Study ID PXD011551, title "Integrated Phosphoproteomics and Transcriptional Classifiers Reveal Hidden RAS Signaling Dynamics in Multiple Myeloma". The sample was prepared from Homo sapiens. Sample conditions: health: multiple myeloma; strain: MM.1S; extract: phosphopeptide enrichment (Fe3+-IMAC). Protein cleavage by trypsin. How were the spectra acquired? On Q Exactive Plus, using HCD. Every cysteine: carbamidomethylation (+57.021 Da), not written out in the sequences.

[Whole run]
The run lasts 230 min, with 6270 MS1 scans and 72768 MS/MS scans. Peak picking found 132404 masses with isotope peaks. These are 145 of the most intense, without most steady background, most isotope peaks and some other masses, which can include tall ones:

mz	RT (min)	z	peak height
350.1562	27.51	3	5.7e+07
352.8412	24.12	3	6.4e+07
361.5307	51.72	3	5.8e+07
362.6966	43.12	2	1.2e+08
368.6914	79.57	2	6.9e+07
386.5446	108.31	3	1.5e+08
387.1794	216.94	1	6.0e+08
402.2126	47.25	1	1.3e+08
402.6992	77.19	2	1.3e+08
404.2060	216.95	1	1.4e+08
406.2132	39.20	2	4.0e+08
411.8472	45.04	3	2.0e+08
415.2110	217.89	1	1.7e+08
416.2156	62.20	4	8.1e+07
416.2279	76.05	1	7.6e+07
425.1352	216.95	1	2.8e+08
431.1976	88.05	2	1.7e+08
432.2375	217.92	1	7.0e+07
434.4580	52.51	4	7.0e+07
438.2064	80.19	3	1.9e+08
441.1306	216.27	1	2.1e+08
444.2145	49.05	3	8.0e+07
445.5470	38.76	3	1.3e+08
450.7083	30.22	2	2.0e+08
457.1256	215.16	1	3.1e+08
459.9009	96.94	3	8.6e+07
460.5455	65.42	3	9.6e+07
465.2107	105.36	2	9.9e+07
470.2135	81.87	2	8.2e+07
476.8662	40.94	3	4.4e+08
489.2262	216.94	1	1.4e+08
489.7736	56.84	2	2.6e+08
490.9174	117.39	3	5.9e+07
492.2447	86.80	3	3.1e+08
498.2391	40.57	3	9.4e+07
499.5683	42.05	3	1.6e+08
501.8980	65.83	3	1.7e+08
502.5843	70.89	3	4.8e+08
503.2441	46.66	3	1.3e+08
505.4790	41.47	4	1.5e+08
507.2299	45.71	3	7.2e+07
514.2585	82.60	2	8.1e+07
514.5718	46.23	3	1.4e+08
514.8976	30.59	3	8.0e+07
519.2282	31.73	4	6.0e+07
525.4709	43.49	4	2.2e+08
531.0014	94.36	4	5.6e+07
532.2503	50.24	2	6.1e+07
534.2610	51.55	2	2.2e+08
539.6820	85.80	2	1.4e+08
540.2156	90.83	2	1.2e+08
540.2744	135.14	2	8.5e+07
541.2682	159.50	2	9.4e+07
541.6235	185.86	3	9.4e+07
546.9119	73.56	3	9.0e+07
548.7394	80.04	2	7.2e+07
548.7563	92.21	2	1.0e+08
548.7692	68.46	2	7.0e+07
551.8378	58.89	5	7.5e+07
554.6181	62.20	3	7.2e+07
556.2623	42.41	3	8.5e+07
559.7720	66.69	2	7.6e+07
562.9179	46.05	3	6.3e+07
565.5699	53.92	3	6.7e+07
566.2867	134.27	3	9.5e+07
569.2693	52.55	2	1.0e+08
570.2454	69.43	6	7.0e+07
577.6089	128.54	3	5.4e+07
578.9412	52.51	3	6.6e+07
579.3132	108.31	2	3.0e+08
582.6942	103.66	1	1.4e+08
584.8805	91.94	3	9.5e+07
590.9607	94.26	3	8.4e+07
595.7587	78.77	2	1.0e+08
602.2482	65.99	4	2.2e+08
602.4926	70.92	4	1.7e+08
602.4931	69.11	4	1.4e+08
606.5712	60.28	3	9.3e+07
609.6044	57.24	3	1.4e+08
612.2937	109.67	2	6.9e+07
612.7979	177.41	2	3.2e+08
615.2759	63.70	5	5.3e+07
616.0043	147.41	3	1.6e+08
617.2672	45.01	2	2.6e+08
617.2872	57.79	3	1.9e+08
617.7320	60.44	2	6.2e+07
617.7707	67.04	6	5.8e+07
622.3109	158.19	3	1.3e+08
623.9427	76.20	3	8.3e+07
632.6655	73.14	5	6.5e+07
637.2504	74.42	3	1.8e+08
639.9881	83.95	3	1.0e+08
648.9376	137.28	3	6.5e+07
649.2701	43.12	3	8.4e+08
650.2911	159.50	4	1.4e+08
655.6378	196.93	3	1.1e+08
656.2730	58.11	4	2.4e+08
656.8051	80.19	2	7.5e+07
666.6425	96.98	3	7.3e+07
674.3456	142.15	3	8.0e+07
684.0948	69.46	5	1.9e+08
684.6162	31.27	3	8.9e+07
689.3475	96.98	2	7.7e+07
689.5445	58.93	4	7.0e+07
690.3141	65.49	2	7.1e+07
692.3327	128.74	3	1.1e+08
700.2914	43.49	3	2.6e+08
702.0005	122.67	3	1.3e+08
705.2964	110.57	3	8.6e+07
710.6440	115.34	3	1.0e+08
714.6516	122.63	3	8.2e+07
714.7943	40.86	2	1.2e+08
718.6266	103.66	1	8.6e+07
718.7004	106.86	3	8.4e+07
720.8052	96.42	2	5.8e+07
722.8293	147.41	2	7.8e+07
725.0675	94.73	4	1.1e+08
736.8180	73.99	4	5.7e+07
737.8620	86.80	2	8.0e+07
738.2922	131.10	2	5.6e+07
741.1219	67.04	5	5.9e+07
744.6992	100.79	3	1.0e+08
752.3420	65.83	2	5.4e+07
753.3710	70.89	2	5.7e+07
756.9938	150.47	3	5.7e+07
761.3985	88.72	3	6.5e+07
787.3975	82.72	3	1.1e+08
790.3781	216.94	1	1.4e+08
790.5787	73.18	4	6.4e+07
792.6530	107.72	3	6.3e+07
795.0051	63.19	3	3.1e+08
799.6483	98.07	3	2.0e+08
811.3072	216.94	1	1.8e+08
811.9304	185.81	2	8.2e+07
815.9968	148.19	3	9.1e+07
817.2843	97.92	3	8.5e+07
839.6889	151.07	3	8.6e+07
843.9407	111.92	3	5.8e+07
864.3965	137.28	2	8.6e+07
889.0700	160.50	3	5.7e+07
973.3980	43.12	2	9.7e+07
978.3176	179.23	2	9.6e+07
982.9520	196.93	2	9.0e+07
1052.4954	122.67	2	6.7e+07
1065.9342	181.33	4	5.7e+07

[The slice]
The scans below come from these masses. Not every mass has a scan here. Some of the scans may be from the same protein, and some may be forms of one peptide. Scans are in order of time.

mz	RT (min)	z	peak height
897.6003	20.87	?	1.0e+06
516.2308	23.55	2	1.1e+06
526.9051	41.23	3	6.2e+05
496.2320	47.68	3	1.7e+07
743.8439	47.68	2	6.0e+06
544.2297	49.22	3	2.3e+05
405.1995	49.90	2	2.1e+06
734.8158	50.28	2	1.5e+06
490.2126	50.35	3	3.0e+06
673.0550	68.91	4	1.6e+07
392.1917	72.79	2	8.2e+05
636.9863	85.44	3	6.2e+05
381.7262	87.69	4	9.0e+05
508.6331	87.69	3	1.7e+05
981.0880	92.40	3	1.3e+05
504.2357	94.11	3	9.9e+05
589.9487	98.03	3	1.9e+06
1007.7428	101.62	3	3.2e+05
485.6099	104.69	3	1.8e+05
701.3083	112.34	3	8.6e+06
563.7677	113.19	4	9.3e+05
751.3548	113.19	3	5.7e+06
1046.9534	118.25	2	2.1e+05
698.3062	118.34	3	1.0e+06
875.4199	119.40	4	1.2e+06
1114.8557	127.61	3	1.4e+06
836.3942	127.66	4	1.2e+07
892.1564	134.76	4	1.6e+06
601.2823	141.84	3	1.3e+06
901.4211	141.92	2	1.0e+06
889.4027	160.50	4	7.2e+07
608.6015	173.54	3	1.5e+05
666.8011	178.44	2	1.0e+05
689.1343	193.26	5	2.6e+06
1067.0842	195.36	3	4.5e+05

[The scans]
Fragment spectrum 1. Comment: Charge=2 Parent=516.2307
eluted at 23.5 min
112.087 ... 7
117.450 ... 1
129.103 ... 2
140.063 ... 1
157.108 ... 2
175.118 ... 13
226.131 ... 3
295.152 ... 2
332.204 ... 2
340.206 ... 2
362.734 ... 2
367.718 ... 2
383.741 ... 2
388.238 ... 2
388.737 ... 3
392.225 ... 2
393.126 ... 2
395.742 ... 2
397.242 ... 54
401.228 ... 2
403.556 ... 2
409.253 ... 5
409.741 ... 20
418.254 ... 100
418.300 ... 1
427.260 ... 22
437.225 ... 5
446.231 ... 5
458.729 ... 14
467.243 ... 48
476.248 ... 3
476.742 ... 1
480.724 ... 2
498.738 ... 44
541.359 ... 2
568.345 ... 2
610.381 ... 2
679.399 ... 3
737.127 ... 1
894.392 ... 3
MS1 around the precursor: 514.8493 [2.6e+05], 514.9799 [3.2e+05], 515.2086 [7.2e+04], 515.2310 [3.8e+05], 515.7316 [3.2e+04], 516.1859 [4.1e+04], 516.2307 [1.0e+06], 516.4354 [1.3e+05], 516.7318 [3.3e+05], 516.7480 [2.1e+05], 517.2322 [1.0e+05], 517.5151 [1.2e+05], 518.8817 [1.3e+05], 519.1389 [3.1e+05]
Assigned peaks: none made
Peptide matches: no confident match

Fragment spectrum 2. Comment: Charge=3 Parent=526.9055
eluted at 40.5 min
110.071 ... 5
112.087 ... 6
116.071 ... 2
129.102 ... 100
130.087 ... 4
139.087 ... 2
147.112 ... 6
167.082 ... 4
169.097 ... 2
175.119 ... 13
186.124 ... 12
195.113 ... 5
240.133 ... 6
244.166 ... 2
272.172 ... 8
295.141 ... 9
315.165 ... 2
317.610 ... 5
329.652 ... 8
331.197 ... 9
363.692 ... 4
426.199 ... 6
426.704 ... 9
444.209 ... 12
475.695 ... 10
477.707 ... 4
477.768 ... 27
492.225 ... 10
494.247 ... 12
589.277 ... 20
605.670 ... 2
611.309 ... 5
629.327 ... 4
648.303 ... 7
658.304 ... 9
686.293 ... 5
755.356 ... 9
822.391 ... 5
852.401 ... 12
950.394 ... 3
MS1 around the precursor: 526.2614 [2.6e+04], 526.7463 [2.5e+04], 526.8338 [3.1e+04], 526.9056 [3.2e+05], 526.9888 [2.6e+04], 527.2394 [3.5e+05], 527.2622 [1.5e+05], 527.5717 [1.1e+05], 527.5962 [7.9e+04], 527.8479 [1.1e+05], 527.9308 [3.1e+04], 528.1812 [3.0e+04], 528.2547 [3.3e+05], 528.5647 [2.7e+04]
Assigned peaks: y1+ 175.119, y4+ 492.225, y5+ 589.277, y5++ 295.141, y8++ 475.695, b2+ 186.124, b6+ 629.327, b6++ 315.165, b7++ 363.692, y6-H3PO4+ 658.304, y6-H3PO4++ 329.652, y7-H3PO4+ 755.356, y8-H3PO4+ 852.401, y8-H3PO4++ 426.704, y12-H3PO4++ 648.303, b2-NH3+ 169.097, b6-H2O+ 611.309, parent-H3PO4+++ 494.247, int. PP 195.113, int. GEKE 444.209, Imm-R-NH3 112.087
Peptide matches:
1) GKGEKEPPS[Phospho]PGMER (prob. 0.99)
Protein: Ribosomal RNA processing protein 1 homolog A (RRP1, P56182)

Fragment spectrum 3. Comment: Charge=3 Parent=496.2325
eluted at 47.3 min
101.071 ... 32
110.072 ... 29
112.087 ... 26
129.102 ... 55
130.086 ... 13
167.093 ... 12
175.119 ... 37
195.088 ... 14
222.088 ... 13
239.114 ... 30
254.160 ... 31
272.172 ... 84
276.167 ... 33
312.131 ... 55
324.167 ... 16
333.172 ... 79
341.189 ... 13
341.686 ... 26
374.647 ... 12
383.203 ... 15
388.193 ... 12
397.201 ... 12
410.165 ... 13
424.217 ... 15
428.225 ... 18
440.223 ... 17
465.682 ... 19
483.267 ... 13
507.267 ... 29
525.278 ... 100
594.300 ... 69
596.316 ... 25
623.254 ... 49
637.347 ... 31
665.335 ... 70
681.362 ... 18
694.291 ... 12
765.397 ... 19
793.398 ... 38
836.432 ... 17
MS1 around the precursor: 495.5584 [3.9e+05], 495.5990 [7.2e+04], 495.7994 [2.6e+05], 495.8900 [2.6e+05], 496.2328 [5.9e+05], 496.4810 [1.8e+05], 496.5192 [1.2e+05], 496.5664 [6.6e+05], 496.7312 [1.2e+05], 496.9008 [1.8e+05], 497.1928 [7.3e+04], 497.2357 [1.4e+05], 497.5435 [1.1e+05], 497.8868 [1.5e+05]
Assigned peaks: y1+ 175.119, y2+ 272.172, y5+ 623.254, y5++ 312.131, y6+ 694.291, b2+ 254.160, b3+ 383.203, b4+ 440.223, b6+ 594.300, b7+ 665.335, b7++ 333.172, b8+ 793.398, b8++ 397.201, y3-H3PO4+ 341.189, y4-H3PO4+ 428.225, y5-H3PO4+ 525.278, y6-H3PO4+ 596.316, b7-H2O++ 324.167, b8-H2O++ 388.193, a8+ 765.397, Imm-Q 101.071, Imm-R-NH3 112.087
Peptide matches:
1) RPEGPGAQAPSS[Phospho]PR (prob. 0.95)
Protein: Alpha-taxilin (TXLNA, P40222)

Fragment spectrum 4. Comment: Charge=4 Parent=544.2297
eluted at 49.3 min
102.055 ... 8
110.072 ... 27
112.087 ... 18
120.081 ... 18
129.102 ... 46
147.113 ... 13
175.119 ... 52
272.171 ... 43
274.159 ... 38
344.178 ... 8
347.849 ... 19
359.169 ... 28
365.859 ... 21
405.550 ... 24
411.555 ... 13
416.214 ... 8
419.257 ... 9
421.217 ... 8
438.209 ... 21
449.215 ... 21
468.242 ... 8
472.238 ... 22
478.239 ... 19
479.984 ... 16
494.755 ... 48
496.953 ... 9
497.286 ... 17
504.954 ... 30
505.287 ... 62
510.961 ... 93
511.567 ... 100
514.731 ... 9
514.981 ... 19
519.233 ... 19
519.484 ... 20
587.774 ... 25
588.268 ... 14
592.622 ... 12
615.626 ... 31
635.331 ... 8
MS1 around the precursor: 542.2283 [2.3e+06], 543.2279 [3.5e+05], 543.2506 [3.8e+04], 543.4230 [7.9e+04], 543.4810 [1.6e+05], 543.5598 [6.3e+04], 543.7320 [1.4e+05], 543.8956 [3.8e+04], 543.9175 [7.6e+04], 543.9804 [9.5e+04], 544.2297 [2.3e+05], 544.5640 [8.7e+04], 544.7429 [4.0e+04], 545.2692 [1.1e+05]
Assigned peaks: none made
Peptide matches: no confident match

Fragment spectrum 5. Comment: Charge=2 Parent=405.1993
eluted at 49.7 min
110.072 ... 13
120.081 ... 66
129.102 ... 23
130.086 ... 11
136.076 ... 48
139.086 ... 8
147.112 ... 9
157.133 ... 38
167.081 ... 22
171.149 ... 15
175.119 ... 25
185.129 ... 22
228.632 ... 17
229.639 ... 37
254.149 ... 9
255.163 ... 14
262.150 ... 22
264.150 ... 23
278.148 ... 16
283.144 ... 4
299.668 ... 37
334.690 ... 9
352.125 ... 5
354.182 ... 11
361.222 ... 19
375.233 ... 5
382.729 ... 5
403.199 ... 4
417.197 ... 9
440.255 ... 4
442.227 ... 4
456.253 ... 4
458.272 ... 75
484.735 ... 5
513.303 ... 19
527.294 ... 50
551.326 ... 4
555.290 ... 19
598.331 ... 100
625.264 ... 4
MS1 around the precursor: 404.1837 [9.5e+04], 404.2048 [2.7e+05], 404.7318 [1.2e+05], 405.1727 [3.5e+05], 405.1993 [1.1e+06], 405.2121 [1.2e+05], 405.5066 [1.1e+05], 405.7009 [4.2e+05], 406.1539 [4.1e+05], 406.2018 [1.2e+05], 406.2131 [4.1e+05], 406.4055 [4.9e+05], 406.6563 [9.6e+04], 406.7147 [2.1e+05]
Assigned peaks: y1+ 175.119, y2+ 262.150, y3+ 361.222, y4+ 458.272, y4++ 229.639, y5+ 625.264, b2+ 185.129, b3+ 352.125, y4-H2O+ 440.255, y5-H3PO4+ 527.294, y5-H3PO4++ 264.150, y6-H3PO4+ 598.331, y6-H3PO4++ 299.668, b3-H3PO4+ 254.149, a2+ 157.133
Peptide matches:
1) IAS[Phospho]PVSR (prob. 0.99)
Protein: DNA polymerase alpha catalytic subunit (POLA1, P09884)

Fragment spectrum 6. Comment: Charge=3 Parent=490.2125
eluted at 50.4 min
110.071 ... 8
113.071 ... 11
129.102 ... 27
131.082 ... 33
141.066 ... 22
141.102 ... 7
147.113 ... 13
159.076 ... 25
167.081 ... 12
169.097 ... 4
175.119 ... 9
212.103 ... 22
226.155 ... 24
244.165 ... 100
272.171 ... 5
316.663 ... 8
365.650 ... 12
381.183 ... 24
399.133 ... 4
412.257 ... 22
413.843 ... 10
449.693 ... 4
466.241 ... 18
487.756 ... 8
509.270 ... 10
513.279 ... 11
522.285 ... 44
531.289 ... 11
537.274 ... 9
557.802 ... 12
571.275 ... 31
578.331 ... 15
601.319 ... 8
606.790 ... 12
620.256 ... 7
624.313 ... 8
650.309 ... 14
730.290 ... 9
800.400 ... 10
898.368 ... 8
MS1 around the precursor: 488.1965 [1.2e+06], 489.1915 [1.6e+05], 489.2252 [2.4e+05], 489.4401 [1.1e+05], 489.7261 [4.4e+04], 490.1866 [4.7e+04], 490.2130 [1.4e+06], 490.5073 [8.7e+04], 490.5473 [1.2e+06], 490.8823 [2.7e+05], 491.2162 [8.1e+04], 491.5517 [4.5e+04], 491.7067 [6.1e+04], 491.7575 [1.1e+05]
Assigned peaks: y1+ 147.113, y2+ 244.165, y4+ 412.257, y10++ 620.256, y10+++ 413.843, b2+ 159.076, y1-H2O+ 129.102, y2-H2O+ 226.155, y6-H3PO4+ 578.331, y10-H3PO4++ 571.275, y11-H3PO4++ 606.790, y12-H3PO4++ 650.309, b2-H2O+ 141.066, b3-H2O+ 212.103, a2+ 131.082, int. AP-CO 141.102, int. AP 169.097
Peptide matches:
1) ASAPERT[Phospho]PS[Phospho]PAPK (prob. 0.99)
Protein: Putative methyltransferase NSUN5C (NSUN5P2, Q63ZY6) (or a close relative)

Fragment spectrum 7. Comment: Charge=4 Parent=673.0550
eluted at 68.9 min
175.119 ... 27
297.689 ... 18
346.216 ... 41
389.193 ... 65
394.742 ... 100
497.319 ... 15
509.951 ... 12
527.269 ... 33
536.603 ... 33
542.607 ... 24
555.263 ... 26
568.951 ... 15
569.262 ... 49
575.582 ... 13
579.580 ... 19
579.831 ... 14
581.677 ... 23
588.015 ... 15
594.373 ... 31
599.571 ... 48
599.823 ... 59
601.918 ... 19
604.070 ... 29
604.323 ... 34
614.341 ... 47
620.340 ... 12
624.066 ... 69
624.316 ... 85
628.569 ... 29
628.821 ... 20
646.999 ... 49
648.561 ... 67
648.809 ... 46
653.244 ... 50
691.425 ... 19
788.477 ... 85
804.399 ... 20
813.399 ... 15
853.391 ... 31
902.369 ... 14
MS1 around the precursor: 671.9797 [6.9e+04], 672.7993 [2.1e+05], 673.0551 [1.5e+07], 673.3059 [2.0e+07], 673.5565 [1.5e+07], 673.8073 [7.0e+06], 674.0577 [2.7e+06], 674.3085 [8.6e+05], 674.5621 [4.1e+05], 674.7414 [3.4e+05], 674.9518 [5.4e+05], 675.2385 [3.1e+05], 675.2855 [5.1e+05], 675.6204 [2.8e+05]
Assigned peaks: none made
Peptide matches: no confident match

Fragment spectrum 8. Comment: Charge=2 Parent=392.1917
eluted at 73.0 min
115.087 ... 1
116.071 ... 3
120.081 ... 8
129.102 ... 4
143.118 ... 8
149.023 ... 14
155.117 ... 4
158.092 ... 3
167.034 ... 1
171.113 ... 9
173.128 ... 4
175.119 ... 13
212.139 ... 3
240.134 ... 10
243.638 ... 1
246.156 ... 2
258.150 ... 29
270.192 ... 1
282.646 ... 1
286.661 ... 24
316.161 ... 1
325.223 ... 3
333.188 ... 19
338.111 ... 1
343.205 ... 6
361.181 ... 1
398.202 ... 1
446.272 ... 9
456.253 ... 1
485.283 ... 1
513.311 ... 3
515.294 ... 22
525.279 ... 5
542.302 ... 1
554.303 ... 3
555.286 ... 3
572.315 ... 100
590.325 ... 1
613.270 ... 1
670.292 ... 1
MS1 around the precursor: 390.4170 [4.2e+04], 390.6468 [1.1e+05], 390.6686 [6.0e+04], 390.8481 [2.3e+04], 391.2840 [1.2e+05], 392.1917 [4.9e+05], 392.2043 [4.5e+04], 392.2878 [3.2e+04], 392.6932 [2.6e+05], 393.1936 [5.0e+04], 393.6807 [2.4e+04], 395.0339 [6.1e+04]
Assigned peaks: y1+ 175.119, y2+ 246.156, y3+ 333.188, y4+ 446.272, y5+ 613.270, y6+ 670.292, b2+ 171.113, b3+ 338.111, y1-NH3+ 158.092, y3-NH3+ 316.161, y5-H3PO4+ 515.294, y5-H3PO4++ 258.150, y6-H3PO4+ 572.315, y6-H3PO4++ 286.661, b3-H3PO4+ 240.134, a2+ 143.118, parent-H3PO4++ 343.205
Peptide matches:
1) LGS[Phospho]LSAR (prob. 0.99)
Protein: Centrosomal protein of 170 kDa (CEP170, Q5SW79) (or a close relative)

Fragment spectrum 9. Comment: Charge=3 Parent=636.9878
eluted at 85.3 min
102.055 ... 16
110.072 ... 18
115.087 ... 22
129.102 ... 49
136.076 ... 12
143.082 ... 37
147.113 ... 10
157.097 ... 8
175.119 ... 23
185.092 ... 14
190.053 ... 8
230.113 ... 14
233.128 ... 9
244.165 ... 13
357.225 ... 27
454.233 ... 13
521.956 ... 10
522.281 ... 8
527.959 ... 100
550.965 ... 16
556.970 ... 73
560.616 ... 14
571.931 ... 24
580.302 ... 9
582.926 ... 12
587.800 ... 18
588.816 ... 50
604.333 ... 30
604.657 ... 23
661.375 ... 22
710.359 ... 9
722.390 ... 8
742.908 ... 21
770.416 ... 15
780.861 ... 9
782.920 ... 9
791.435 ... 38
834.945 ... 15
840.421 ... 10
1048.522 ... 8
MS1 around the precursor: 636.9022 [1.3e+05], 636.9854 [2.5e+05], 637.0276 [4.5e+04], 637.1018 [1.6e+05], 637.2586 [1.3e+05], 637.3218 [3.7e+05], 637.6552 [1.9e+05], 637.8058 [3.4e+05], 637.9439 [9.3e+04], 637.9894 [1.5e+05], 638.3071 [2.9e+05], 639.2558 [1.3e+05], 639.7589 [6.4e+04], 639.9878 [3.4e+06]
Assigned peaks: y1+ 175.119, y6++ 357.225, y9+ 1048.522, y12++ 710.359, y14++ 840.421, y14+++ 560.616, b2+ 143.082, b3+ 230.113, y12-H3PO4++ 661.375, y13-H3PO4++ 742.908, y14-H3PO4++ 791.435, y15-H3PO4++ 834.945, b15-H2O++ 780.861, a2+ 115.087, parent-H3PO4+++ 604.333, Imm-Y 136.076
Peptide matches:
1) AASPYSQRPAS[Phospho]PTAIRR (prob. 0.80)
2) AASPYS[Phospho]QRPASPTAIRR (prob. 0.05)
Protein: Plakophilin-4 (PKP4, Q99569)

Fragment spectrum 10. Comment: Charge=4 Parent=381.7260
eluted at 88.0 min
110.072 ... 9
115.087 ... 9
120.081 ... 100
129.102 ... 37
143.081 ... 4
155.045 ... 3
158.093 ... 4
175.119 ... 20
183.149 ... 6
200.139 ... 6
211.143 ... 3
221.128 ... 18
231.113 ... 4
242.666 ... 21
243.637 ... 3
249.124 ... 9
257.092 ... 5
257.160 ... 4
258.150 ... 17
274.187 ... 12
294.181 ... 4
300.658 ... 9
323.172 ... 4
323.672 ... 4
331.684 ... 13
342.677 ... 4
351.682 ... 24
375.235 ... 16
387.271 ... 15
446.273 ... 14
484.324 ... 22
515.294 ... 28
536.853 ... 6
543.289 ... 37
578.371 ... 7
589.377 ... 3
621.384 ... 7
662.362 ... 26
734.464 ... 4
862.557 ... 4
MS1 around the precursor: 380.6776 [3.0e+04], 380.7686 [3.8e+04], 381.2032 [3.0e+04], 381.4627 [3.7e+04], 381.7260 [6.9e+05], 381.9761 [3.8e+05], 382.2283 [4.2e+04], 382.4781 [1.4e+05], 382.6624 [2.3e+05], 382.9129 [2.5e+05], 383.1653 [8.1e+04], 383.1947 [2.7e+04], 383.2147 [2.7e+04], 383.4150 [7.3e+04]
Assigned peaks: y1+ 175.119, y2+ 274.187, y3+ 387.271, y4+ 484.324, y4++ 242.666, y5+ 621.384, y6+ 734.464, y7+ 862.557, y9++ 536.853, b2+ 143.081, y1-NH3+ 158.093, y2-NH3+ 257.160, y10-H3PO4++ 578.371, a2+ 115.087, Imm-H 110.072
Peptide matches:
1) AAKT[Phospho]PLKIHPLVR (prob. 0.99)
Protein: Metastasis-associated protein MTA2 (MTA2, O94776)

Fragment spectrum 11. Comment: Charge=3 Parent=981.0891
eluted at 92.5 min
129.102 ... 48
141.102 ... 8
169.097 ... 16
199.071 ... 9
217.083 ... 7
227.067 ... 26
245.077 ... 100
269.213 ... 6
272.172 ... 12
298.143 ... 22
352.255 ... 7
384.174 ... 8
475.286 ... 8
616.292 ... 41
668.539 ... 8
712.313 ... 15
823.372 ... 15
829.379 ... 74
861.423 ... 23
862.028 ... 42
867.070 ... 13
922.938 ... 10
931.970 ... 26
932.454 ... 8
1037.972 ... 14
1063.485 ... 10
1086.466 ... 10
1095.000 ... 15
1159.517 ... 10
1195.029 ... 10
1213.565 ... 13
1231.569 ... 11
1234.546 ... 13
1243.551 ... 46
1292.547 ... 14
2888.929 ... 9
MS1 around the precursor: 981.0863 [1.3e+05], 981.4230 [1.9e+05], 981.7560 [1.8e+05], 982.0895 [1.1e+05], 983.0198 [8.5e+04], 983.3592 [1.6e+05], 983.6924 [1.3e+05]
Assigned peaks: y4+ 475.286, y8+ 861.423, y10+ 1063.485, y12+ 1231.569, y12++ 616.292, y24++ 1292.547, y24+++ 862.028, b2+ 245.077, y1-H2O+ 129.102, y12-H2O+ 1213.565, y20-H3PO4++ 1037.972, y21-H3PO4++ 1095.000, y22-H3PO4++ 1159.517, y23-H3PO4++ 1195.029, y24-H3PO4++ 1243.551, b2-H2O+ 227.067, a2+ 217.083, int. PA-CO 141.102, int. PA 169.097
Peptide matches:
1) EDLPAENGETKTEES[Phospho]PASDEAGEKEAK (prob. 0.80)
2) EDLPAENGETKT[Phospho]EESPASDEAGEKEAK (prob. 0.05)
3) EDLPAENGET[Phospho]KTEESPASDEAGEKEAK (prob. 0.05)
Protein: Non-histone chromosomal protein HMG-14 (HMGN1, P05114)

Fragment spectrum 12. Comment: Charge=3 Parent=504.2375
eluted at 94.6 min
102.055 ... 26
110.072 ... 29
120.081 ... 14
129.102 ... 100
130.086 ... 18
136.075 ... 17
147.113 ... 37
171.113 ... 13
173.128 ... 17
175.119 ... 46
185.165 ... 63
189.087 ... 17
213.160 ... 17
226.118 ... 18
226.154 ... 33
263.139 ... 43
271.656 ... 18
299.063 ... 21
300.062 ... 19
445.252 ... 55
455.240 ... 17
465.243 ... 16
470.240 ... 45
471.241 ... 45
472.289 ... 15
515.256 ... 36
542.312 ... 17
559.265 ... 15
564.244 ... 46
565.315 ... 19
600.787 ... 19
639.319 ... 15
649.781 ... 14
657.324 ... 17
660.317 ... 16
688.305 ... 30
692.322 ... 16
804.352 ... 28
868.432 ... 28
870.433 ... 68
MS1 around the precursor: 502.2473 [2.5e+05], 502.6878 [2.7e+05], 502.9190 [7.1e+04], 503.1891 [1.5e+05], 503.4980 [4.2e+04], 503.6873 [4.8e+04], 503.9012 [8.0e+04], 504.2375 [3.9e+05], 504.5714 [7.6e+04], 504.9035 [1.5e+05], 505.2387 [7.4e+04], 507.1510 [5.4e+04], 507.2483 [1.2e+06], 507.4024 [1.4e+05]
Assigned peaks: y1+ 147.113, y9++ 564.244, y11++ 649.781, b2+ 213.160, y1-H2O+ 129.102, y1-NH3+ 130.086, y7-H3PO4+ 804.352, y9-H3PO4++ 515.256, y11-H3PO4++ 600.787, y12-H3PO4++ 657.324, a2+ 185.165, Imm-E 102.055
Peptide matches:
1) VLGNPKS[Phospho]DEMNVK (prob. 0.90)
Protein: Myosin light polypeptide 6 (MYL6, P60660)

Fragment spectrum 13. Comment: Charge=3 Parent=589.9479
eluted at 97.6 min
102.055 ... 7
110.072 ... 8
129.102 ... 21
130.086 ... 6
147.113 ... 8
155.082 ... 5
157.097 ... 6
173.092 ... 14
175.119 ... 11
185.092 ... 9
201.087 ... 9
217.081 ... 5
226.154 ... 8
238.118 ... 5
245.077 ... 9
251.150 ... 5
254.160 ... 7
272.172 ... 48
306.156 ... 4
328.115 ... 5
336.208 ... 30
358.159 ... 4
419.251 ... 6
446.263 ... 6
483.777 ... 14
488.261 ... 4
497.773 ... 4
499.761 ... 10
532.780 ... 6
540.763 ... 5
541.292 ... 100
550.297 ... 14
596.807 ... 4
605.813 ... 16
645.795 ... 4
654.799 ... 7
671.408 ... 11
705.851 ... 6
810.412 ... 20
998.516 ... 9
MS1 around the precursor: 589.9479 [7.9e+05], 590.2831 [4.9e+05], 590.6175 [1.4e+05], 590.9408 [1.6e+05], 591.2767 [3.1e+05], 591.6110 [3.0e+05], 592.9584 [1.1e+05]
Assigned peaks: y1+ 147.113, y4+ 446.263, y6+ 671.408, y6++ 336.208, y9+ 998.516, y9++ 499.761, b2+ 185.092, y1-H2O+ 129.102, y1-NH3+ 130.086, a2+ 157.097, int. PAH 306.156, int. PDD 328.115, Imm-E 102.055, Imm-H 110.072
Peptide matches:
1) SPS[Phospho]PAHLPDDPKVAEK (prob. 0.80)
2) S[Phospho]PSPAHLPDDPKVAEK (prob. 0.05)
Protein: La-related protein 4B (LARP4B, Q92615)

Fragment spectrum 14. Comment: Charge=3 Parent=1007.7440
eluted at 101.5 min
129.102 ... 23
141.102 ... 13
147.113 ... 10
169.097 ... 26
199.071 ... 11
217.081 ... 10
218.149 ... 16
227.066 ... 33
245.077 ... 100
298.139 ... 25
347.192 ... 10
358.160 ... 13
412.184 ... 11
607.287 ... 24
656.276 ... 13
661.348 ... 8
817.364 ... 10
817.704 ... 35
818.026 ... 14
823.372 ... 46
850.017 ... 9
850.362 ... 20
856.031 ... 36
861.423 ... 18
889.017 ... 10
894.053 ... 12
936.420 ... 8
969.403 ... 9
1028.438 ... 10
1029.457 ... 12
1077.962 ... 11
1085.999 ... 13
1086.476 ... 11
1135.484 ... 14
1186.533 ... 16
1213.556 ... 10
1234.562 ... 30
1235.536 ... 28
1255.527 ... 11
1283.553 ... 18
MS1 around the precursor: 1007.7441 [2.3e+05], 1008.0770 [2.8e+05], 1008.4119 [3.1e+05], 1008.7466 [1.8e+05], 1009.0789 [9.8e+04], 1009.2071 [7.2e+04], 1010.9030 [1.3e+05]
Assigned peaks: y1+ 147.113, y2+ 218.149, y3+ 347.192, y6+ 661.348, y8+ 861.423, y12++ 656.276, b2+ 245.077, b3+ 358.160, y1-H2O+ 129.102, y12-H3PO4+ 1213.556, y12-H3PO4++ 607.287, y20-H3PO4++ 1077.962, y24-H3PO4++ 1283.553, b2-H2O+ 227.066, a2+ 217.081, int. PAE 298.139, int. PAEN 412.184
Peptide matches:
1) EDLPAENGETKTEES[Phospho]PAS[Phospho]DEAGEKEAK (prob. 0.75)
2) EDLPAENGETKT[Phospho]EESPAS[Phospho]DEAGEKEAK (prob. 0.05)
3) EDLPAENGET[Phospho]KTEESPAS[Phospho]DEAGEKEAK (prob. 0.05)
Protein: Non-histone chromosomal protein HMG-14 (HMGN1, P05114)

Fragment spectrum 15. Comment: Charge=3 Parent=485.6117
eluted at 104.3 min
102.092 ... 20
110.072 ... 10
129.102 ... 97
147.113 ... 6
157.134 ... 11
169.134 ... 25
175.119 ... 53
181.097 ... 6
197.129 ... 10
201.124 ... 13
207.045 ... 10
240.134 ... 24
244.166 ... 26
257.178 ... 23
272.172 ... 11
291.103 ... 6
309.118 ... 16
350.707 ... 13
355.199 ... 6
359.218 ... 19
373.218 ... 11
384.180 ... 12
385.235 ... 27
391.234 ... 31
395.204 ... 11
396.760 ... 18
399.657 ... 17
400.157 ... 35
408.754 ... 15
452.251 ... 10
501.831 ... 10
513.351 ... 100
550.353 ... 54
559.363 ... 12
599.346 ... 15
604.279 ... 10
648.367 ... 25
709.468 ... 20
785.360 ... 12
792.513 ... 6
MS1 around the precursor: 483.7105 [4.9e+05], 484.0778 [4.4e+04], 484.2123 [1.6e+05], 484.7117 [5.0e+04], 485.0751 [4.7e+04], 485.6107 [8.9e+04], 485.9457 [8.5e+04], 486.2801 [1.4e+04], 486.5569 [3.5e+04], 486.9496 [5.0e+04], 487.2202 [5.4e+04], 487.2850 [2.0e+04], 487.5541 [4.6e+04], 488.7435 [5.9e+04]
Assigned peaks: y1+ 175.119, y4+ 513.351, y4++ 257.178, y6+ 709.468, y10++ 599.346, b3+ 355.199, b4+ 452.251, y7-H3PO4+ 792.513, y7-H3PO4++ 396.760, y9-H3PO4++ 501.831, y10-H3PO4++ 550.353, b2-H2O+ 240.134, b6-H3PO4+ 648.367, b7-H3PO4++ 373.218, int. PV-CO 169.134, int. PV 197.129
Peptide matches:
1) KEPPLT[Phospho]PVPLKR (prob. 0.99)
Protein: DNA polymerase alpha catalytic subunit (POLA1, P09884)

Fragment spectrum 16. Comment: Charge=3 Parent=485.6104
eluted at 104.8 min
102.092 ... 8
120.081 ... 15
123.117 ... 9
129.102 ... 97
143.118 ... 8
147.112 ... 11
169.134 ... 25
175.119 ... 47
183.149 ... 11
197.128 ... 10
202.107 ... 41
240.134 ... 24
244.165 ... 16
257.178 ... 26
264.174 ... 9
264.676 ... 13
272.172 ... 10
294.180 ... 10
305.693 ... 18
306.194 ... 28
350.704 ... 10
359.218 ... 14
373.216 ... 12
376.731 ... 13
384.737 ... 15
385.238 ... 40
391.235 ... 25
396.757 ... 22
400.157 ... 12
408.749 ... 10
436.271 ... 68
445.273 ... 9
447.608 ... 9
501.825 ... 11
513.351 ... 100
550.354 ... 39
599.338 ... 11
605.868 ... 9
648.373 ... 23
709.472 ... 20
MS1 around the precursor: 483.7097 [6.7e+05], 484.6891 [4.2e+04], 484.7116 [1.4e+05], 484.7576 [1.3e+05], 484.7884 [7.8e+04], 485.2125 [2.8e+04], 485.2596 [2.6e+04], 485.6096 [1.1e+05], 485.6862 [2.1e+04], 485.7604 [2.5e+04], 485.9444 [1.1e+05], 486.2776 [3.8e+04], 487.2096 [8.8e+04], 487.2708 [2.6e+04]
Same precursor as scan 15 and at about the same time. Shared peaks include scan 15's y1+, y4+, y4++, y6+ and y10++.
Assigned peaks: y1+ 175.119, y4+ 513.351, y4++ 257.178, y6+ 709.472, y10++ 599.338, y7-H3PO4++ 396.757, y9-H3PO4++ 501.825, y10-H3PO4++ 550.354, b2-H2O+ 240.134, b6-H3PO4+ 648.373, b7-H3PO4++ 373.216, int. PVP 294.180
Peptide matches:
1) KEPPLT[Phospho]PVPLKR (prob. 0.99)
Protein: DNA polymerase alpha catalytic subunit (POLA1, P09884)

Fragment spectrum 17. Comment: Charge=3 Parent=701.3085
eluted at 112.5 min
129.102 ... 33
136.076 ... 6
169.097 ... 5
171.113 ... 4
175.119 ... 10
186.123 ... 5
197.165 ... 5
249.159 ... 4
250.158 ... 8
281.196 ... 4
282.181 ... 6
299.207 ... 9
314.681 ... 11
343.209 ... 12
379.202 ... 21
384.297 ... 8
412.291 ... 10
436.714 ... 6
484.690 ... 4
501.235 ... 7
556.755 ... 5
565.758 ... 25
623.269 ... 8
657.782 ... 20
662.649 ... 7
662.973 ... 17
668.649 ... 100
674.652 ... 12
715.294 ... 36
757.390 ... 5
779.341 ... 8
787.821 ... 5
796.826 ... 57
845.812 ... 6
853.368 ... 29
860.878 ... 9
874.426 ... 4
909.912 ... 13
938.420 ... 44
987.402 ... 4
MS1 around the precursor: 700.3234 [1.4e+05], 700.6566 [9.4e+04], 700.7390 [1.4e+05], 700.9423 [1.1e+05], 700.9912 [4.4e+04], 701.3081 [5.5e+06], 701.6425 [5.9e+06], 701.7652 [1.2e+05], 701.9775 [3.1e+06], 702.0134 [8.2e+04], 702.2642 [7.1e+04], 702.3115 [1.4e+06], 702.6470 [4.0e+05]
Assigned peaks: none made
Peptide matches: none found

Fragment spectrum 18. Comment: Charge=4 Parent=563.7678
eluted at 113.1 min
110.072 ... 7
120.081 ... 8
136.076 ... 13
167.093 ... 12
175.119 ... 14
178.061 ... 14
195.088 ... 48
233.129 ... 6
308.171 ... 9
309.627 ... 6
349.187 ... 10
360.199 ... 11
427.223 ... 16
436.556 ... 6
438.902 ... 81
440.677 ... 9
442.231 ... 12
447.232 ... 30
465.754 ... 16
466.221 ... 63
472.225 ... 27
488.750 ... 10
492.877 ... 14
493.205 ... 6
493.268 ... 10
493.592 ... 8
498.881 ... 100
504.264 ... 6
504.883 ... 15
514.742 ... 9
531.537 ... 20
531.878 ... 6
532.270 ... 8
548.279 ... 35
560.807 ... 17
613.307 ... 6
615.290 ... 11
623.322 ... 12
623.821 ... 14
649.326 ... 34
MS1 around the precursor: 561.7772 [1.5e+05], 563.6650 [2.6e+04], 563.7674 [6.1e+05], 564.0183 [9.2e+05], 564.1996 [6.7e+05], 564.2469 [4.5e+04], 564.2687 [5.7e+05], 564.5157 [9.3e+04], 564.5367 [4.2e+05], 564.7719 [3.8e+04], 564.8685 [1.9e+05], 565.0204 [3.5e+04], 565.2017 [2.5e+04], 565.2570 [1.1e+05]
Assigned peaks: y1+ 175.119, y3+ 360.199, y4+ 447.232, y5+ 548.279, y6+ 649.326, b2+ 195.088, b3+ 308.171, b9++ 488.750, b10++ 532.270, b12-H3PO4++ 623.322, a2+ 167.093, Imm-H 110.072, Imm-Y 136.076, b12-H3PO4++ 13C 623.821
Peptide matches:
1) GHLSRPEAQSLS[Phospho]PYTTSANR (prob. 0.90)
2) GHLSRPEAQS[Phospho]LSPYTTSANR (prob. 0.10)
Protein: Metastasis-associated protein MTA2 (MTA2, O94776)

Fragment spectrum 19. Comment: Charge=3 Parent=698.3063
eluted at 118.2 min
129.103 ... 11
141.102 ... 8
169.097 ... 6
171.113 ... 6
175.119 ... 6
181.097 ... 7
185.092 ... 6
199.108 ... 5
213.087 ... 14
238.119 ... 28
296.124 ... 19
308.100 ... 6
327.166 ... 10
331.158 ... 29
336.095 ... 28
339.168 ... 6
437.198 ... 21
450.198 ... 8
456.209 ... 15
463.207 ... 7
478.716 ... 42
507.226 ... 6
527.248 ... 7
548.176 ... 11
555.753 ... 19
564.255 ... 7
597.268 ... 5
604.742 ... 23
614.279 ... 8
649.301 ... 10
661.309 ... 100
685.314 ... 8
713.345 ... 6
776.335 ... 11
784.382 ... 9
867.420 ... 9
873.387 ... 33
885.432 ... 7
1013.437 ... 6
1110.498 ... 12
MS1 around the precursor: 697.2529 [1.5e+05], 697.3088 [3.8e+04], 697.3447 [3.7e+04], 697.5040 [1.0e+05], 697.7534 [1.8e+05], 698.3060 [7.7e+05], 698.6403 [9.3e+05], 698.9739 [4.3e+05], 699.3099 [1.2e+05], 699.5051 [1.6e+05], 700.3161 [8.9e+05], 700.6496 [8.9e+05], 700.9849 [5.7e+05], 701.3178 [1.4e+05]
Assigned peaks: y1+ 175.119, y4+ 463.207, y5+ 564.255, y6+ 661.309, y6++ 331.158, y7+ 776.335, y8+ 873.387, y8++ 437.198, y11++ 604.742, b2+ 169.097, b5+ 527.248, b6+ 614.279, b7+ 685.314, b8+ 784.382, b9+ 885.432, y9-H3PO4++ 478.716, y10-H3PO4++ 507.226, y11-H3PO4+ 1110.498, y11-H3PO4++ 555.753, b9-H2O+ 867.420, a2+ 141.102, int. AV 171.113, int. PT-H2O 181.097, int. PD-CO 185.092, int. PT 199.108, int. PD 213.087, int. PTQ 327.166, int. PGT[Phospho] 336.095, int. PTQE 456.209, int. PGT[Phospho]PD 548.176
Peptide matches:
1) APTQESAVTPGT[Phospho]PDPTCAGR (prob. 0.99)
Protein: Tumor necrosis factor receptor superfamily member 13B (TNFRSF13B, O14836)

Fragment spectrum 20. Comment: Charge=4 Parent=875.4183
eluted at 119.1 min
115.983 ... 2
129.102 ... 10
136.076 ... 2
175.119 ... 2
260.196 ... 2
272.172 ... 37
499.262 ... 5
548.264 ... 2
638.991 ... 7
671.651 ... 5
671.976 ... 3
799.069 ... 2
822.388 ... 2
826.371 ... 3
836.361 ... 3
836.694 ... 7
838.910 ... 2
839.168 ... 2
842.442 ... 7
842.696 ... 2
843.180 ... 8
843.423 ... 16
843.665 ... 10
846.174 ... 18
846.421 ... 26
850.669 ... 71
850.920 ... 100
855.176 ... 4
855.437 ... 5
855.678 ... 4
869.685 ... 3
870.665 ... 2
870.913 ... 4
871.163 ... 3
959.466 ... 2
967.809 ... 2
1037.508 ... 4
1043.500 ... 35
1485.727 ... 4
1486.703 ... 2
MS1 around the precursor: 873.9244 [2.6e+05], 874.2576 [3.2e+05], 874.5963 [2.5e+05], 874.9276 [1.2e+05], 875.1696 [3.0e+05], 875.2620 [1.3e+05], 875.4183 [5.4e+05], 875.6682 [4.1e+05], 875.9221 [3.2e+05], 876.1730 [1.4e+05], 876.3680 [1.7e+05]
Assigned peaks: y1+ 175.119, y2+ 272.172, y15+++ 548.264, y19+++ 671.651, b4+ 499.262, b15+ 1485.727, parent-H3PO4++++ 850.669, parent-H2O++++ 870.665, parent-NH3++++ 870.913, parent-H3PO4++++ 13C 850.920, parent-NH3++++ 13C 871.163
Peptide matches:
1) RVQDLSAGGQGSLTDSGPERRPEGPGAQAPSS[Phospho]PR via the M+1 peak (prob. 0.55)
Protein: Alpha-taxilin (TXLNA, P40222), if the peptide is right

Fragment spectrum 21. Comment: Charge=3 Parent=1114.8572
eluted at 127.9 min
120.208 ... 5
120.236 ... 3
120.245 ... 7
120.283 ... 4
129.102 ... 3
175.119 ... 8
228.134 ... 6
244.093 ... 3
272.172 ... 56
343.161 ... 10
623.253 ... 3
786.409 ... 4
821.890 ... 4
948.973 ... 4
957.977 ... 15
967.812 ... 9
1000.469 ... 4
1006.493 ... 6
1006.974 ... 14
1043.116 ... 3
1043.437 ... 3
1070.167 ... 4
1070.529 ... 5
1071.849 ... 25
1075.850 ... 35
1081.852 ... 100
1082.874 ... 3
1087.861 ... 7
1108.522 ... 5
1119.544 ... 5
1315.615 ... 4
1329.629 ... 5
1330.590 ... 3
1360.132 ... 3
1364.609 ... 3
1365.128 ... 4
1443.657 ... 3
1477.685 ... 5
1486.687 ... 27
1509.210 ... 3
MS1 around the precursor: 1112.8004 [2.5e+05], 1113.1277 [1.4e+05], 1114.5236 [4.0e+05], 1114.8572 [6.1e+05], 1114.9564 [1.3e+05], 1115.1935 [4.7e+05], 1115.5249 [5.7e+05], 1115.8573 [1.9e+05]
Assigned peaks: y1+ 175.119, y2+ 272.172, y5+ 623.253, y13+ 1330.590, y14+ 1486.687, y15++ 821.890, y19++ 1006.974, y27++ 1364.609, y29++ 1443.657, b2+ 228.134, b3+ 343.161, b11+ 1000.469, b14+ 1329.629, b20++ 1006.493, b22++ 1119.544, y19-H3PO4++ 957.977, b27-H2O++ 1315.615, parent-H3PO4+++ 1081.852, parent-H2O+++ 1108.522, int. QD 244.093
Peptide matches:
1) VQDLSAGGQGSLTDSGPERRPEGPGAQAPSS[Phospho]PR via the M+1 peak (prob. 0.85)
Protein: Alpha-taxilin (TXLNA, P40222)

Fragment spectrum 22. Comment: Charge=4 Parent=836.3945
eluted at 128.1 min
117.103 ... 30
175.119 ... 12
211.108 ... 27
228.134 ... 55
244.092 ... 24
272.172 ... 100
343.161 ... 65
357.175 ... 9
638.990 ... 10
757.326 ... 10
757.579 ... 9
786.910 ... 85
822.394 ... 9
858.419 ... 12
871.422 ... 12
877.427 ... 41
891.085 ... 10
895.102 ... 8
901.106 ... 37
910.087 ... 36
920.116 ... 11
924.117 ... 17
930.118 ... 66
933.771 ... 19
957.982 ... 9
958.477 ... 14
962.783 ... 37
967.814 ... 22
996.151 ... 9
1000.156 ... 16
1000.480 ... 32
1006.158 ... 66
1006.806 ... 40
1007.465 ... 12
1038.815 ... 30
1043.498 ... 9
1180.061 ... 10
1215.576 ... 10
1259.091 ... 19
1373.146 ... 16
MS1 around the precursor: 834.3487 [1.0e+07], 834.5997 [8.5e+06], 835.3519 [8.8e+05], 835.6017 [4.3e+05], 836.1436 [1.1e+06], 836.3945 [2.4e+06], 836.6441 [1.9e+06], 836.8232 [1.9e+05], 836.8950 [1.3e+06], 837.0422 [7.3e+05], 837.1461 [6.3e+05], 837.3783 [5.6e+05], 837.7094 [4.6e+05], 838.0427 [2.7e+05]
Assigned peaks: y1+ 175.119, y2+ 272.172, y26+++ 891.085, y27+++ 910.087, y28+++ 933.771, y29+++ 962.783, y31+++ 1038.815, b2+ 228.134, b3+ 343.161, b11+ 1000.480, y19-H3PO4++ 957.982, b2-NH3+ 211.108, int. QD 244.092, int. QDL 357.175, y19-H3PO4++ 13C 958.477
Peptide matches:
1) VQDLSAGGQGSLTDSGPERRPEGPGAQAPSS[Phospho]PR via the M+1 peak (prob. 0.65)
2) VQDLSAGGQGSLTDSGPERRPEGPGAQAPS[Phospho]SPR via the M+1 peak (prob. 0.20)
Protein: Alpha-taxilin (TXLNA, P40222), if the peptide is right

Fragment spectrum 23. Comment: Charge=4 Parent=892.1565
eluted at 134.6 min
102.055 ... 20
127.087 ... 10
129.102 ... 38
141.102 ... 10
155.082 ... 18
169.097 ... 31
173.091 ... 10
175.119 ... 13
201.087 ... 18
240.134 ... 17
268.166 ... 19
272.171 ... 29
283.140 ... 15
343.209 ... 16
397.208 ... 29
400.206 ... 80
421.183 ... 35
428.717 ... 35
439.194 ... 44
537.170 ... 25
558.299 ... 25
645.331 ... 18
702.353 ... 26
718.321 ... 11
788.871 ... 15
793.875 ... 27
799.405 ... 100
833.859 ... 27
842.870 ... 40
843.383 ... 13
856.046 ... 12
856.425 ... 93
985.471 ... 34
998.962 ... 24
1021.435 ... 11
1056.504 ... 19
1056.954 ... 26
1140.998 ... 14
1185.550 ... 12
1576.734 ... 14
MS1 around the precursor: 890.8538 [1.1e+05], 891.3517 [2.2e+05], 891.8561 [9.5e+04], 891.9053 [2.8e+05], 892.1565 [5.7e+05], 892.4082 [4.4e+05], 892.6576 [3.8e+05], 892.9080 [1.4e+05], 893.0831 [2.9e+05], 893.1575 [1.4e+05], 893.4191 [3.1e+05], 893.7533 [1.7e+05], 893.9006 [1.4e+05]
Assigned peaks: y1+ 175.119, y2+ 272.171, y3+ 343.209, y5+ 558.299, y6+ 645.331, y7+ 702.353, y8+ 799.405, y8++ 400.206, y9+ 856.425, y9++ 428.717, y10+ 985.471, y11+ 1056.504, y12+ 1185.550, b5+ 537.170, b20++ 1021.435, b21++ 1056.954, b23++ 1140.998, b5-H3PO4+ 439.194, int. PG-CO 127.087, int. AP-CO 141.102, int. PG 155.082, int. AP 169.097, int. EA-CO 173.091, int. EA 201.087, int. AAP 240.134, int. PAV 268.166, int. PGQ 283.140, int. PAVE 397.208, Imm-E 102.055
Peptide matches:
1) SS[Phospho]PGQPEAGPEGAQERPSQAAPAVEAEGPGSSQAPR via the M+1 peak (prob. 0.80)
2) S[Phospho]SPGQPEAGPEGAQERPSQAAPAVEAEGPGSSQAPR via the M+1 peak (prob. 0.10)
Protein: Alpha-taxilin (TXLNA, P40222)

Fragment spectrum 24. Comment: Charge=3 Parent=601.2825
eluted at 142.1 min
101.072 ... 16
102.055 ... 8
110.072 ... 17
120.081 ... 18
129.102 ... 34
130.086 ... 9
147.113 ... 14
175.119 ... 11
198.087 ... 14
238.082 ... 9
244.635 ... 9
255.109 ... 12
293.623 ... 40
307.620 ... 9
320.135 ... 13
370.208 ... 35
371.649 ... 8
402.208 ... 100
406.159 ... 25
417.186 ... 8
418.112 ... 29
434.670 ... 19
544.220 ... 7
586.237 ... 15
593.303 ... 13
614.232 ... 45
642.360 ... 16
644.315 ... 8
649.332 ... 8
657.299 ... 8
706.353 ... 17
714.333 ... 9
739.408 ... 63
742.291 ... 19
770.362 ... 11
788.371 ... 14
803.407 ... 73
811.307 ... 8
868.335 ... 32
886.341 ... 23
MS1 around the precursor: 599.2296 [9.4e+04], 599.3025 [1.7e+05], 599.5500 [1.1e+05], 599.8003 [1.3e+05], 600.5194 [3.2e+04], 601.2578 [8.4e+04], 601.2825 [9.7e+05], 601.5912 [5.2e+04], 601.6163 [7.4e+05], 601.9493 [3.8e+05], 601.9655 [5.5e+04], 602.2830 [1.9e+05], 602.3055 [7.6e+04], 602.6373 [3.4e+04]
Assigned peaks: y1+ 147.113, y5+ 649.332, y6+ 706.353, y7+ 803.407, y7++ 402.208, b3+ 418.112, b5+ 614.232, b5++ 307.620, b6+ 742.291, b6++ 371.649, b8+ 886.341, y1-H2O+ 129.102, y1-NH3+ 130.086, y6-CH4SO+ 642.360, y7-CH4SO+ 739.408, y7-CH4SO++ 370.208, b3-H3PO4+ 320.135, b4-H3PO4+ 417.186, b6-H3PO4+ 644.315, b7-H2O+ 811.307, b7-H2O++ 406.159, b8-H3PO4+ 788.371, b8-H2O+ 868.335, b8-H2O++ 434.670, a5+ 586.237, int. PGM[Oxidation]QN 544.220, int. PGM[Oxidation]QNL 657.299, Imm-Q 101.072, Imm-H 110.072
Peptide matches:
1) [Acetyl]-AHS[Phospho]PVQSGLPGM[Oxidation]QNLK (prob. 0.99)
Protein: Isoform A of Serine/threonine-protein kinase 24 (STK24, Q9Y6E0-2)

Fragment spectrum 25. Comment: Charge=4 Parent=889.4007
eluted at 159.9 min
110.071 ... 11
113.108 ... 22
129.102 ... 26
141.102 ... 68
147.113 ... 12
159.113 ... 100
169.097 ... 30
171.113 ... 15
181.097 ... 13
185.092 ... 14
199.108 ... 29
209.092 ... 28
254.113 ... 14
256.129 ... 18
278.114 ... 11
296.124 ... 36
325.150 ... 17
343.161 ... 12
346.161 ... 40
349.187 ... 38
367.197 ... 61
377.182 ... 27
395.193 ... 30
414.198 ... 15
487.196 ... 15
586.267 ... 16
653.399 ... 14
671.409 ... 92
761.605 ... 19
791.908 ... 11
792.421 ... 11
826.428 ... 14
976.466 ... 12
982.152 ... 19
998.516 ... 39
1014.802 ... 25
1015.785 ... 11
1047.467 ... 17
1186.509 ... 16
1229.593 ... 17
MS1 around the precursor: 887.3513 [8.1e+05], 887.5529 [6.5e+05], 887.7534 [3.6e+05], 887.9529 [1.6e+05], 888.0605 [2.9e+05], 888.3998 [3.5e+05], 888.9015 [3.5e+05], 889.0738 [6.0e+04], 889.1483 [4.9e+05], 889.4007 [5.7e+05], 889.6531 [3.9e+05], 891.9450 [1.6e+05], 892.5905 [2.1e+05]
Assigned peaks: y1+ 147.113, y6+ 671.409, y9+ 998.516, y28+++ 1047.467, y1-H2O+ 129.102, y6-H2O+ 653.399, y15-H3PO4++ 791.908, b2-H2O+ 209.092, b3-H2O+ 296.124, b4-H2O+ 395.193, a2+ 199.108, int. PAS 256.129, int. PASCA 487.196, int. PASCAV 586.267, Imm-H 110.071
Peptide matches:
1) EPSVPASCAVSATYERS[Phospho]PS[Phospho]PAHLPDDPKVAEK via the M+2 peak (prob. 0.20)
2) EPSVPASCAVS[Phospho]ATYERSPS[Phospho]PAHLPDDPKVAEK via the M+2 peak (prob. 0.05)
3) EPSVPAS[Phospho]CAVSATYERSPS[Phospho]PAHLPDDPKVAEK via the M+2 peak (prob. 0.05)
4) EPS[Phospho]VPASCAVSATYERSPS[Phospho]PAHLPDDPKVAEK via the M+2 peak (prob. 0.05)
Protein: La-related protein 4B (LARP4B, Q92615), if the peptide is right

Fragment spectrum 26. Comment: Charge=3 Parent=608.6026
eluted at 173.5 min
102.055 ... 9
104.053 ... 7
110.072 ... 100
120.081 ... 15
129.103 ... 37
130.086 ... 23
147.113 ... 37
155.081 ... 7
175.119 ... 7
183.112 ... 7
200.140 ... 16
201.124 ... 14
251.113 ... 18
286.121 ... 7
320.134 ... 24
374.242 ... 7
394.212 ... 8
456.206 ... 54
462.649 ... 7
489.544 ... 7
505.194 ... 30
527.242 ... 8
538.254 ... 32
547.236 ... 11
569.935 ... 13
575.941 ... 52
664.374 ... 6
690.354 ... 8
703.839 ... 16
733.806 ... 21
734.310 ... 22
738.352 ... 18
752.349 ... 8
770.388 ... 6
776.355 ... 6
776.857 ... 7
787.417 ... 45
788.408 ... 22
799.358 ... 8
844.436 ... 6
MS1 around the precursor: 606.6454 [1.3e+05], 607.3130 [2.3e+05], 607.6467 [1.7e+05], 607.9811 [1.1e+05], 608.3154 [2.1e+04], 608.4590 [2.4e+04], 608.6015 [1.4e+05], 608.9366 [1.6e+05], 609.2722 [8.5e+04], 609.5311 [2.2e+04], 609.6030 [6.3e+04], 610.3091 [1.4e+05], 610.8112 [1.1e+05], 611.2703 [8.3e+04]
Assigned peaks: y1+ 147.113, y3+ 374.242, y6+ 690.354, y7+ 787.417, y7++ 394.212, b8++ 462.649, y1-H2O+ 129.103, y1-NH3+ 130.086, y7-NH3+ 770.388, y14-H2O++ 799.358, b11-H3PO4++ 547.236, b14-H3PO4++ 733.806, parent-H3PO4+++ 575.941, int. PG 155.081, int. PGM 286.121, Imm-M 104.053, Imm-H 110.072, b14-H3PO4++ 13C 734.310
Peptide matches:
1) AHS[Phospho]PVQS[Phospho]GLPGMQNLK (prob. 0.90)
Protein: Isoform A of Serine/threonine-protein kinase 24 (STK24, Q9Y6E0-2)

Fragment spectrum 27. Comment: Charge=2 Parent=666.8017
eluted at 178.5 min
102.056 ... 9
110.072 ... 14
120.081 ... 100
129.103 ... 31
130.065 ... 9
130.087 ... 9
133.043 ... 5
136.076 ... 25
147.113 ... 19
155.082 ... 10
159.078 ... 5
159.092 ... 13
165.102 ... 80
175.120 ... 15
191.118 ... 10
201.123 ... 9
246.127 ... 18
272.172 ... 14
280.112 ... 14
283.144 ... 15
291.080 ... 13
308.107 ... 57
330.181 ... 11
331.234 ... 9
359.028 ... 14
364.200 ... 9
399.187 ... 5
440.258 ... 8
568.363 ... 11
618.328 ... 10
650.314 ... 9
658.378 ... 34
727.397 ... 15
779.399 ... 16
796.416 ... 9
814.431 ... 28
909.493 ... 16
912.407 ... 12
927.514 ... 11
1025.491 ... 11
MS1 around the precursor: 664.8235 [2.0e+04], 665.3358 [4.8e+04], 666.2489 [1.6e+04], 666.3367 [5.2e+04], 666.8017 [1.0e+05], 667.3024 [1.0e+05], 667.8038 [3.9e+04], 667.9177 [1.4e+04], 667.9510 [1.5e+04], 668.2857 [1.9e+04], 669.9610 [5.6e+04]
Assigned peaks: y1+ 147.113, y3+ 331.234, y6+ 658.378, y8+ 912.407, y9+ 1025.491, b2+ 308.107, y1-H2O+ 129.103, y1-NH3+ 130.087, y7-H3PO4+ 727.397, y7-H3PO4++ 364.200, y8-H3PO4+ 814.431, y9-H3PO4+ 927.514, a2+ 280.112, int. LS 201.123, int. PTEA 399.187, Imm-E 102.056, Imm-F 120.081, Imm-C(cam) 133.043
Peptide matches:
1) FCLSS[Phospho]PTEALK (prob. 0.98)
Protein: Putative Polycomb group protein ASXL2 (ASXL2, Q76L83)

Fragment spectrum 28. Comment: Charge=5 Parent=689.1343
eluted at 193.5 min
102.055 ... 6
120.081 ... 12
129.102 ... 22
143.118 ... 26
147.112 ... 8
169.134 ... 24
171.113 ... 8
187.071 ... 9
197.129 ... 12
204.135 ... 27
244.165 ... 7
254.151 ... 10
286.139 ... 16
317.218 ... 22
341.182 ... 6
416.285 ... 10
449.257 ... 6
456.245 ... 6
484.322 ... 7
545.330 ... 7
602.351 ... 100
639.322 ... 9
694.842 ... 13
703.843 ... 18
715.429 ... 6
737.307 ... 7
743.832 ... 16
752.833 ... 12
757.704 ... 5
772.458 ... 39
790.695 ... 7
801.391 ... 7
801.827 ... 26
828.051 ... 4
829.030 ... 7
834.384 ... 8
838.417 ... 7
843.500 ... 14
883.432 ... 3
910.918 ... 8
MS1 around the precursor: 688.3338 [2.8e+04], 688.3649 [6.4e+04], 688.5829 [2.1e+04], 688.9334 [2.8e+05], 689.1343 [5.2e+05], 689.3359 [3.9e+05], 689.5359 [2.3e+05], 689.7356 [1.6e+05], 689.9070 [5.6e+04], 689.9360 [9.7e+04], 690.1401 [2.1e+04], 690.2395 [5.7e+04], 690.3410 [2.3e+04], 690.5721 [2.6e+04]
Assigned peaks: none made
Peptide matches: unknown

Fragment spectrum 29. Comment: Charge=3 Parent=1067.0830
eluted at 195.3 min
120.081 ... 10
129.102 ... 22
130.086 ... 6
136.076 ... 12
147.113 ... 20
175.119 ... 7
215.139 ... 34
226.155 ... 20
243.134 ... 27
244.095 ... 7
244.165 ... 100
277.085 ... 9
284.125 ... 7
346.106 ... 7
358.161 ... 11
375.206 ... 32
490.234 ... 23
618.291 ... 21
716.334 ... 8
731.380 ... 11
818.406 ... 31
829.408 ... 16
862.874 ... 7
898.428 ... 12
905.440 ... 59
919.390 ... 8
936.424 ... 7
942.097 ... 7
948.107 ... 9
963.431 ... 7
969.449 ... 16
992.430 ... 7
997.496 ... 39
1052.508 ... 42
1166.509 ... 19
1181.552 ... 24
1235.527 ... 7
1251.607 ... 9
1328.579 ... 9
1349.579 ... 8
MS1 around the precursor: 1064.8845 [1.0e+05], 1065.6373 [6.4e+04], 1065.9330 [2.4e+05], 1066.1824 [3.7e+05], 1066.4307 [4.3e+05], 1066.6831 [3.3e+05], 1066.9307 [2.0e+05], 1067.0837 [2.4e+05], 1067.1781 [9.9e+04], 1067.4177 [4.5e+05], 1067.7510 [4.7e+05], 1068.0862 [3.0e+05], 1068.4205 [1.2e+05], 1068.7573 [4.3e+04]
Assigned peaks: y1+ 147.113, y2+ 244.165, y3+ 375.206, y4+ 490.234, y5+ 618.291, y6+ 731.380, y7+ 818.406, y8+ 905.440, y9+ 1052.508, y10+ 1181.552, y11+ 1328.579, b2+ 243.134, b3+ 358.161, b7+ 829.408, b10+ 1166.509, y1-H2O+ 129.102, y1-NH3+ 130.086, y2-H2O+ 226.155, b8-H3PO4+ 898.428, b9-H3PO4+ 997.496, b11-H3PO4+ 1235.527, b12-H3PO4+ 1349.579, a2+ 215.139, int. QD 244.095, int. EM[Oxidation] 277.085, Imm-F 120.081
Peptide matches:
1) LEDSEVRS[Phospho]VAS[Phospho]NQS[Phospho]EM[Oxidation]EFSSLQDMPK (prob. 0.85)
2) LEDS[Phospho]EVRSVAS[Phospho]NQS[Phospho]EM[Oxidation]EFSSLQDMPK (prob. 0.15)
Protein: Cell cycle and apoptosis regulator protein 2 (CCAR2, Q8N163)

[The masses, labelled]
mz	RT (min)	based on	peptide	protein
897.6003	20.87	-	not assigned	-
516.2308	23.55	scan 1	not assigned	-
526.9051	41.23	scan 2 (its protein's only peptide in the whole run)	GKGEKEPPS[Phospho]PGMER	RRP1 (rests on one peptide)
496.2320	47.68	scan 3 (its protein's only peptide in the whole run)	RPEGPGAQAPSS[Phospho]PR	TXLNA (rests on one peptide)
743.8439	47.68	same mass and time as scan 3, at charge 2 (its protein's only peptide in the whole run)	RPEGPGAQAPSS[Phospho]PR	TXLNA (rests on one peptide)
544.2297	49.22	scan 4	not assigned	-
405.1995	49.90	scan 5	IAS[Phospho]PVSR	POLA1
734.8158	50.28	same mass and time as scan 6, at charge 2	ASAPERT[Phospho]PS[Phospho]PAPK	NSUN5P2 (or a close relative)
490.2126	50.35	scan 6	ASAPERT[Phospho]PS[Phospho]PAPK	NSUN5P2 (or a close relative)
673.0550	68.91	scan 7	not assigned	-
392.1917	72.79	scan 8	LGS[Phospho]LSAR	CEP170 (or a close relative)
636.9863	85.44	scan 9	AASPYSQRPAS[Phospho]PTAIRR (site uncertain)	PKP4
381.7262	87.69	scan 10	AAKT[Phospho]PLKIHPLVR	MTA2
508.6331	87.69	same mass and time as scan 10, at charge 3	AAKT[Phospho]PLKIHPLVR	MTA2
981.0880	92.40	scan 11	EDLPAENGETKTEES[Phospho]PASDEAGEKEAK (site uncertain)	HMGN1
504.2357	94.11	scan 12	VLGNPKS[Phospho]DEMNVK	MYL6
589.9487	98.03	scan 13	SPS[Phospho]PAHLPDDPKVAEK (site uncertain)	LARP4B
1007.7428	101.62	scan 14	EDLPAENGETKTEES[Phospho]PAS[Phospho]DEAGEKEAK (site uncertain)	HMGN1
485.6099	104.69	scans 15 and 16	KEPPLT[Phospho]PVPLKR	POLA1
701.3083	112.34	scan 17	not assigned	-
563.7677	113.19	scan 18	GHLSRPEAQSLS[Phospho]PYTTSANR (site uncertain)	MTA2
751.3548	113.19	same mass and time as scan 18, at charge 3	GHLSRPEAQSLS[Phospho]PYTTSANR (site uncertain)	MTA2
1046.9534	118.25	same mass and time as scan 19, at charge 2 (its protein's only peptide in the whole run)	APTQESAVTPGT[Phospho]PDPTCAGR	TNFRSF13B (rests on one peptide)
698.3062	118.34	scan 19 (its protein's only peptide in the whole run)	APTQESAVTPGT[Phospho]PDPTCAGR	TNFRSF13B (rests on one peptide)
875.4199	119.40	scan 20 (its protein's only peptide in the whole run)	RVQDLSAGGQGSLTDSGPERRPEGPGAQAPSS[Phospho]PR via the M+1 peak (uncertain)	TXLNA, if the peptide is right (rests on one peptide)
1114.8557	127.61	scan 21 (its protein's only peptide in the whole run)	VQDLSAGGQGSLTDSGPERRPEGPGAQAPSS[Phospho]PR via the M+1 peak	TXLNA (rests on one peptide)
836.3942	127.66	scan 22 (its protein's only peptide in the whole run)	VQDLSAGGQGSLTDSGPERRPEGPGAQAPSS[Phospho]PR via the M+1 peak (uncertain)	TXLNA, if the peptide is right (rests on one peptide)
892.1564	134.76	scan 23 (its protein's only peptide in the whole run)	SS[Phospho]PGQPEAGPEGAQERPSQAAPAVEAEGPGSSQAPR via the M+1 peak (site uncertain)	TXLNA (rests on one peptide)
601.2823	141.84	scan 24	[Acetyl]-AHS[Phospho]PVQSGLPGM[Oxidation]QNLK	STK24
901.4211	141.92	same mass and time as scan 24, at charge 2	[Acetyl]-AHS[Phospho]PVQSGLPGM[Oxidation]QNLK	STK24
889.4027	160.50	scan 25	EPSVPASCAVSATYERS[Phospho]PS[Phospho]PAHLPDDPKVAEK via the M+2 peak (only a guess)	LARP4B, if the peptide is right
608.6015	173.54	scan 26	AHS[Phospho]PVQS[Phospho]GLPGMQNLK	STK24
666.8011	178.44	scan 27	FCLSS[Phospho]PTEALK	ASXL2
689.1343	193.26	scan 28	not assigned	-
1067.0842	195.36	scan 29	LEDSEVRS[Phospho]VAS[Phospho]NQS[Phospho]EM[Oxidation]EFSSLQDMPK (site uncertain)	CCAR2

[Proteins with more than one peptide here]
- Scans 3, 21 and 23: 3 peptides of Alpha-taxilin (TXLNA, P40222). These scans cover residues 18-53 and 485-517 of its 546 residues. Scans 20 and 22 may belong here too.
- Scans 5, 15 and 16: 2 peptides of DNA polymerase alpha catalytic subunit (POLA1, P09884). These scans cover residues 207-225 of its 1462 residues.
- Scans 10 and 18: 2 peptides of Metastasis-associated protein MTA2 (MTA2, O94776). These scans cover residues 424-443 and 502-514 of its 668 residues.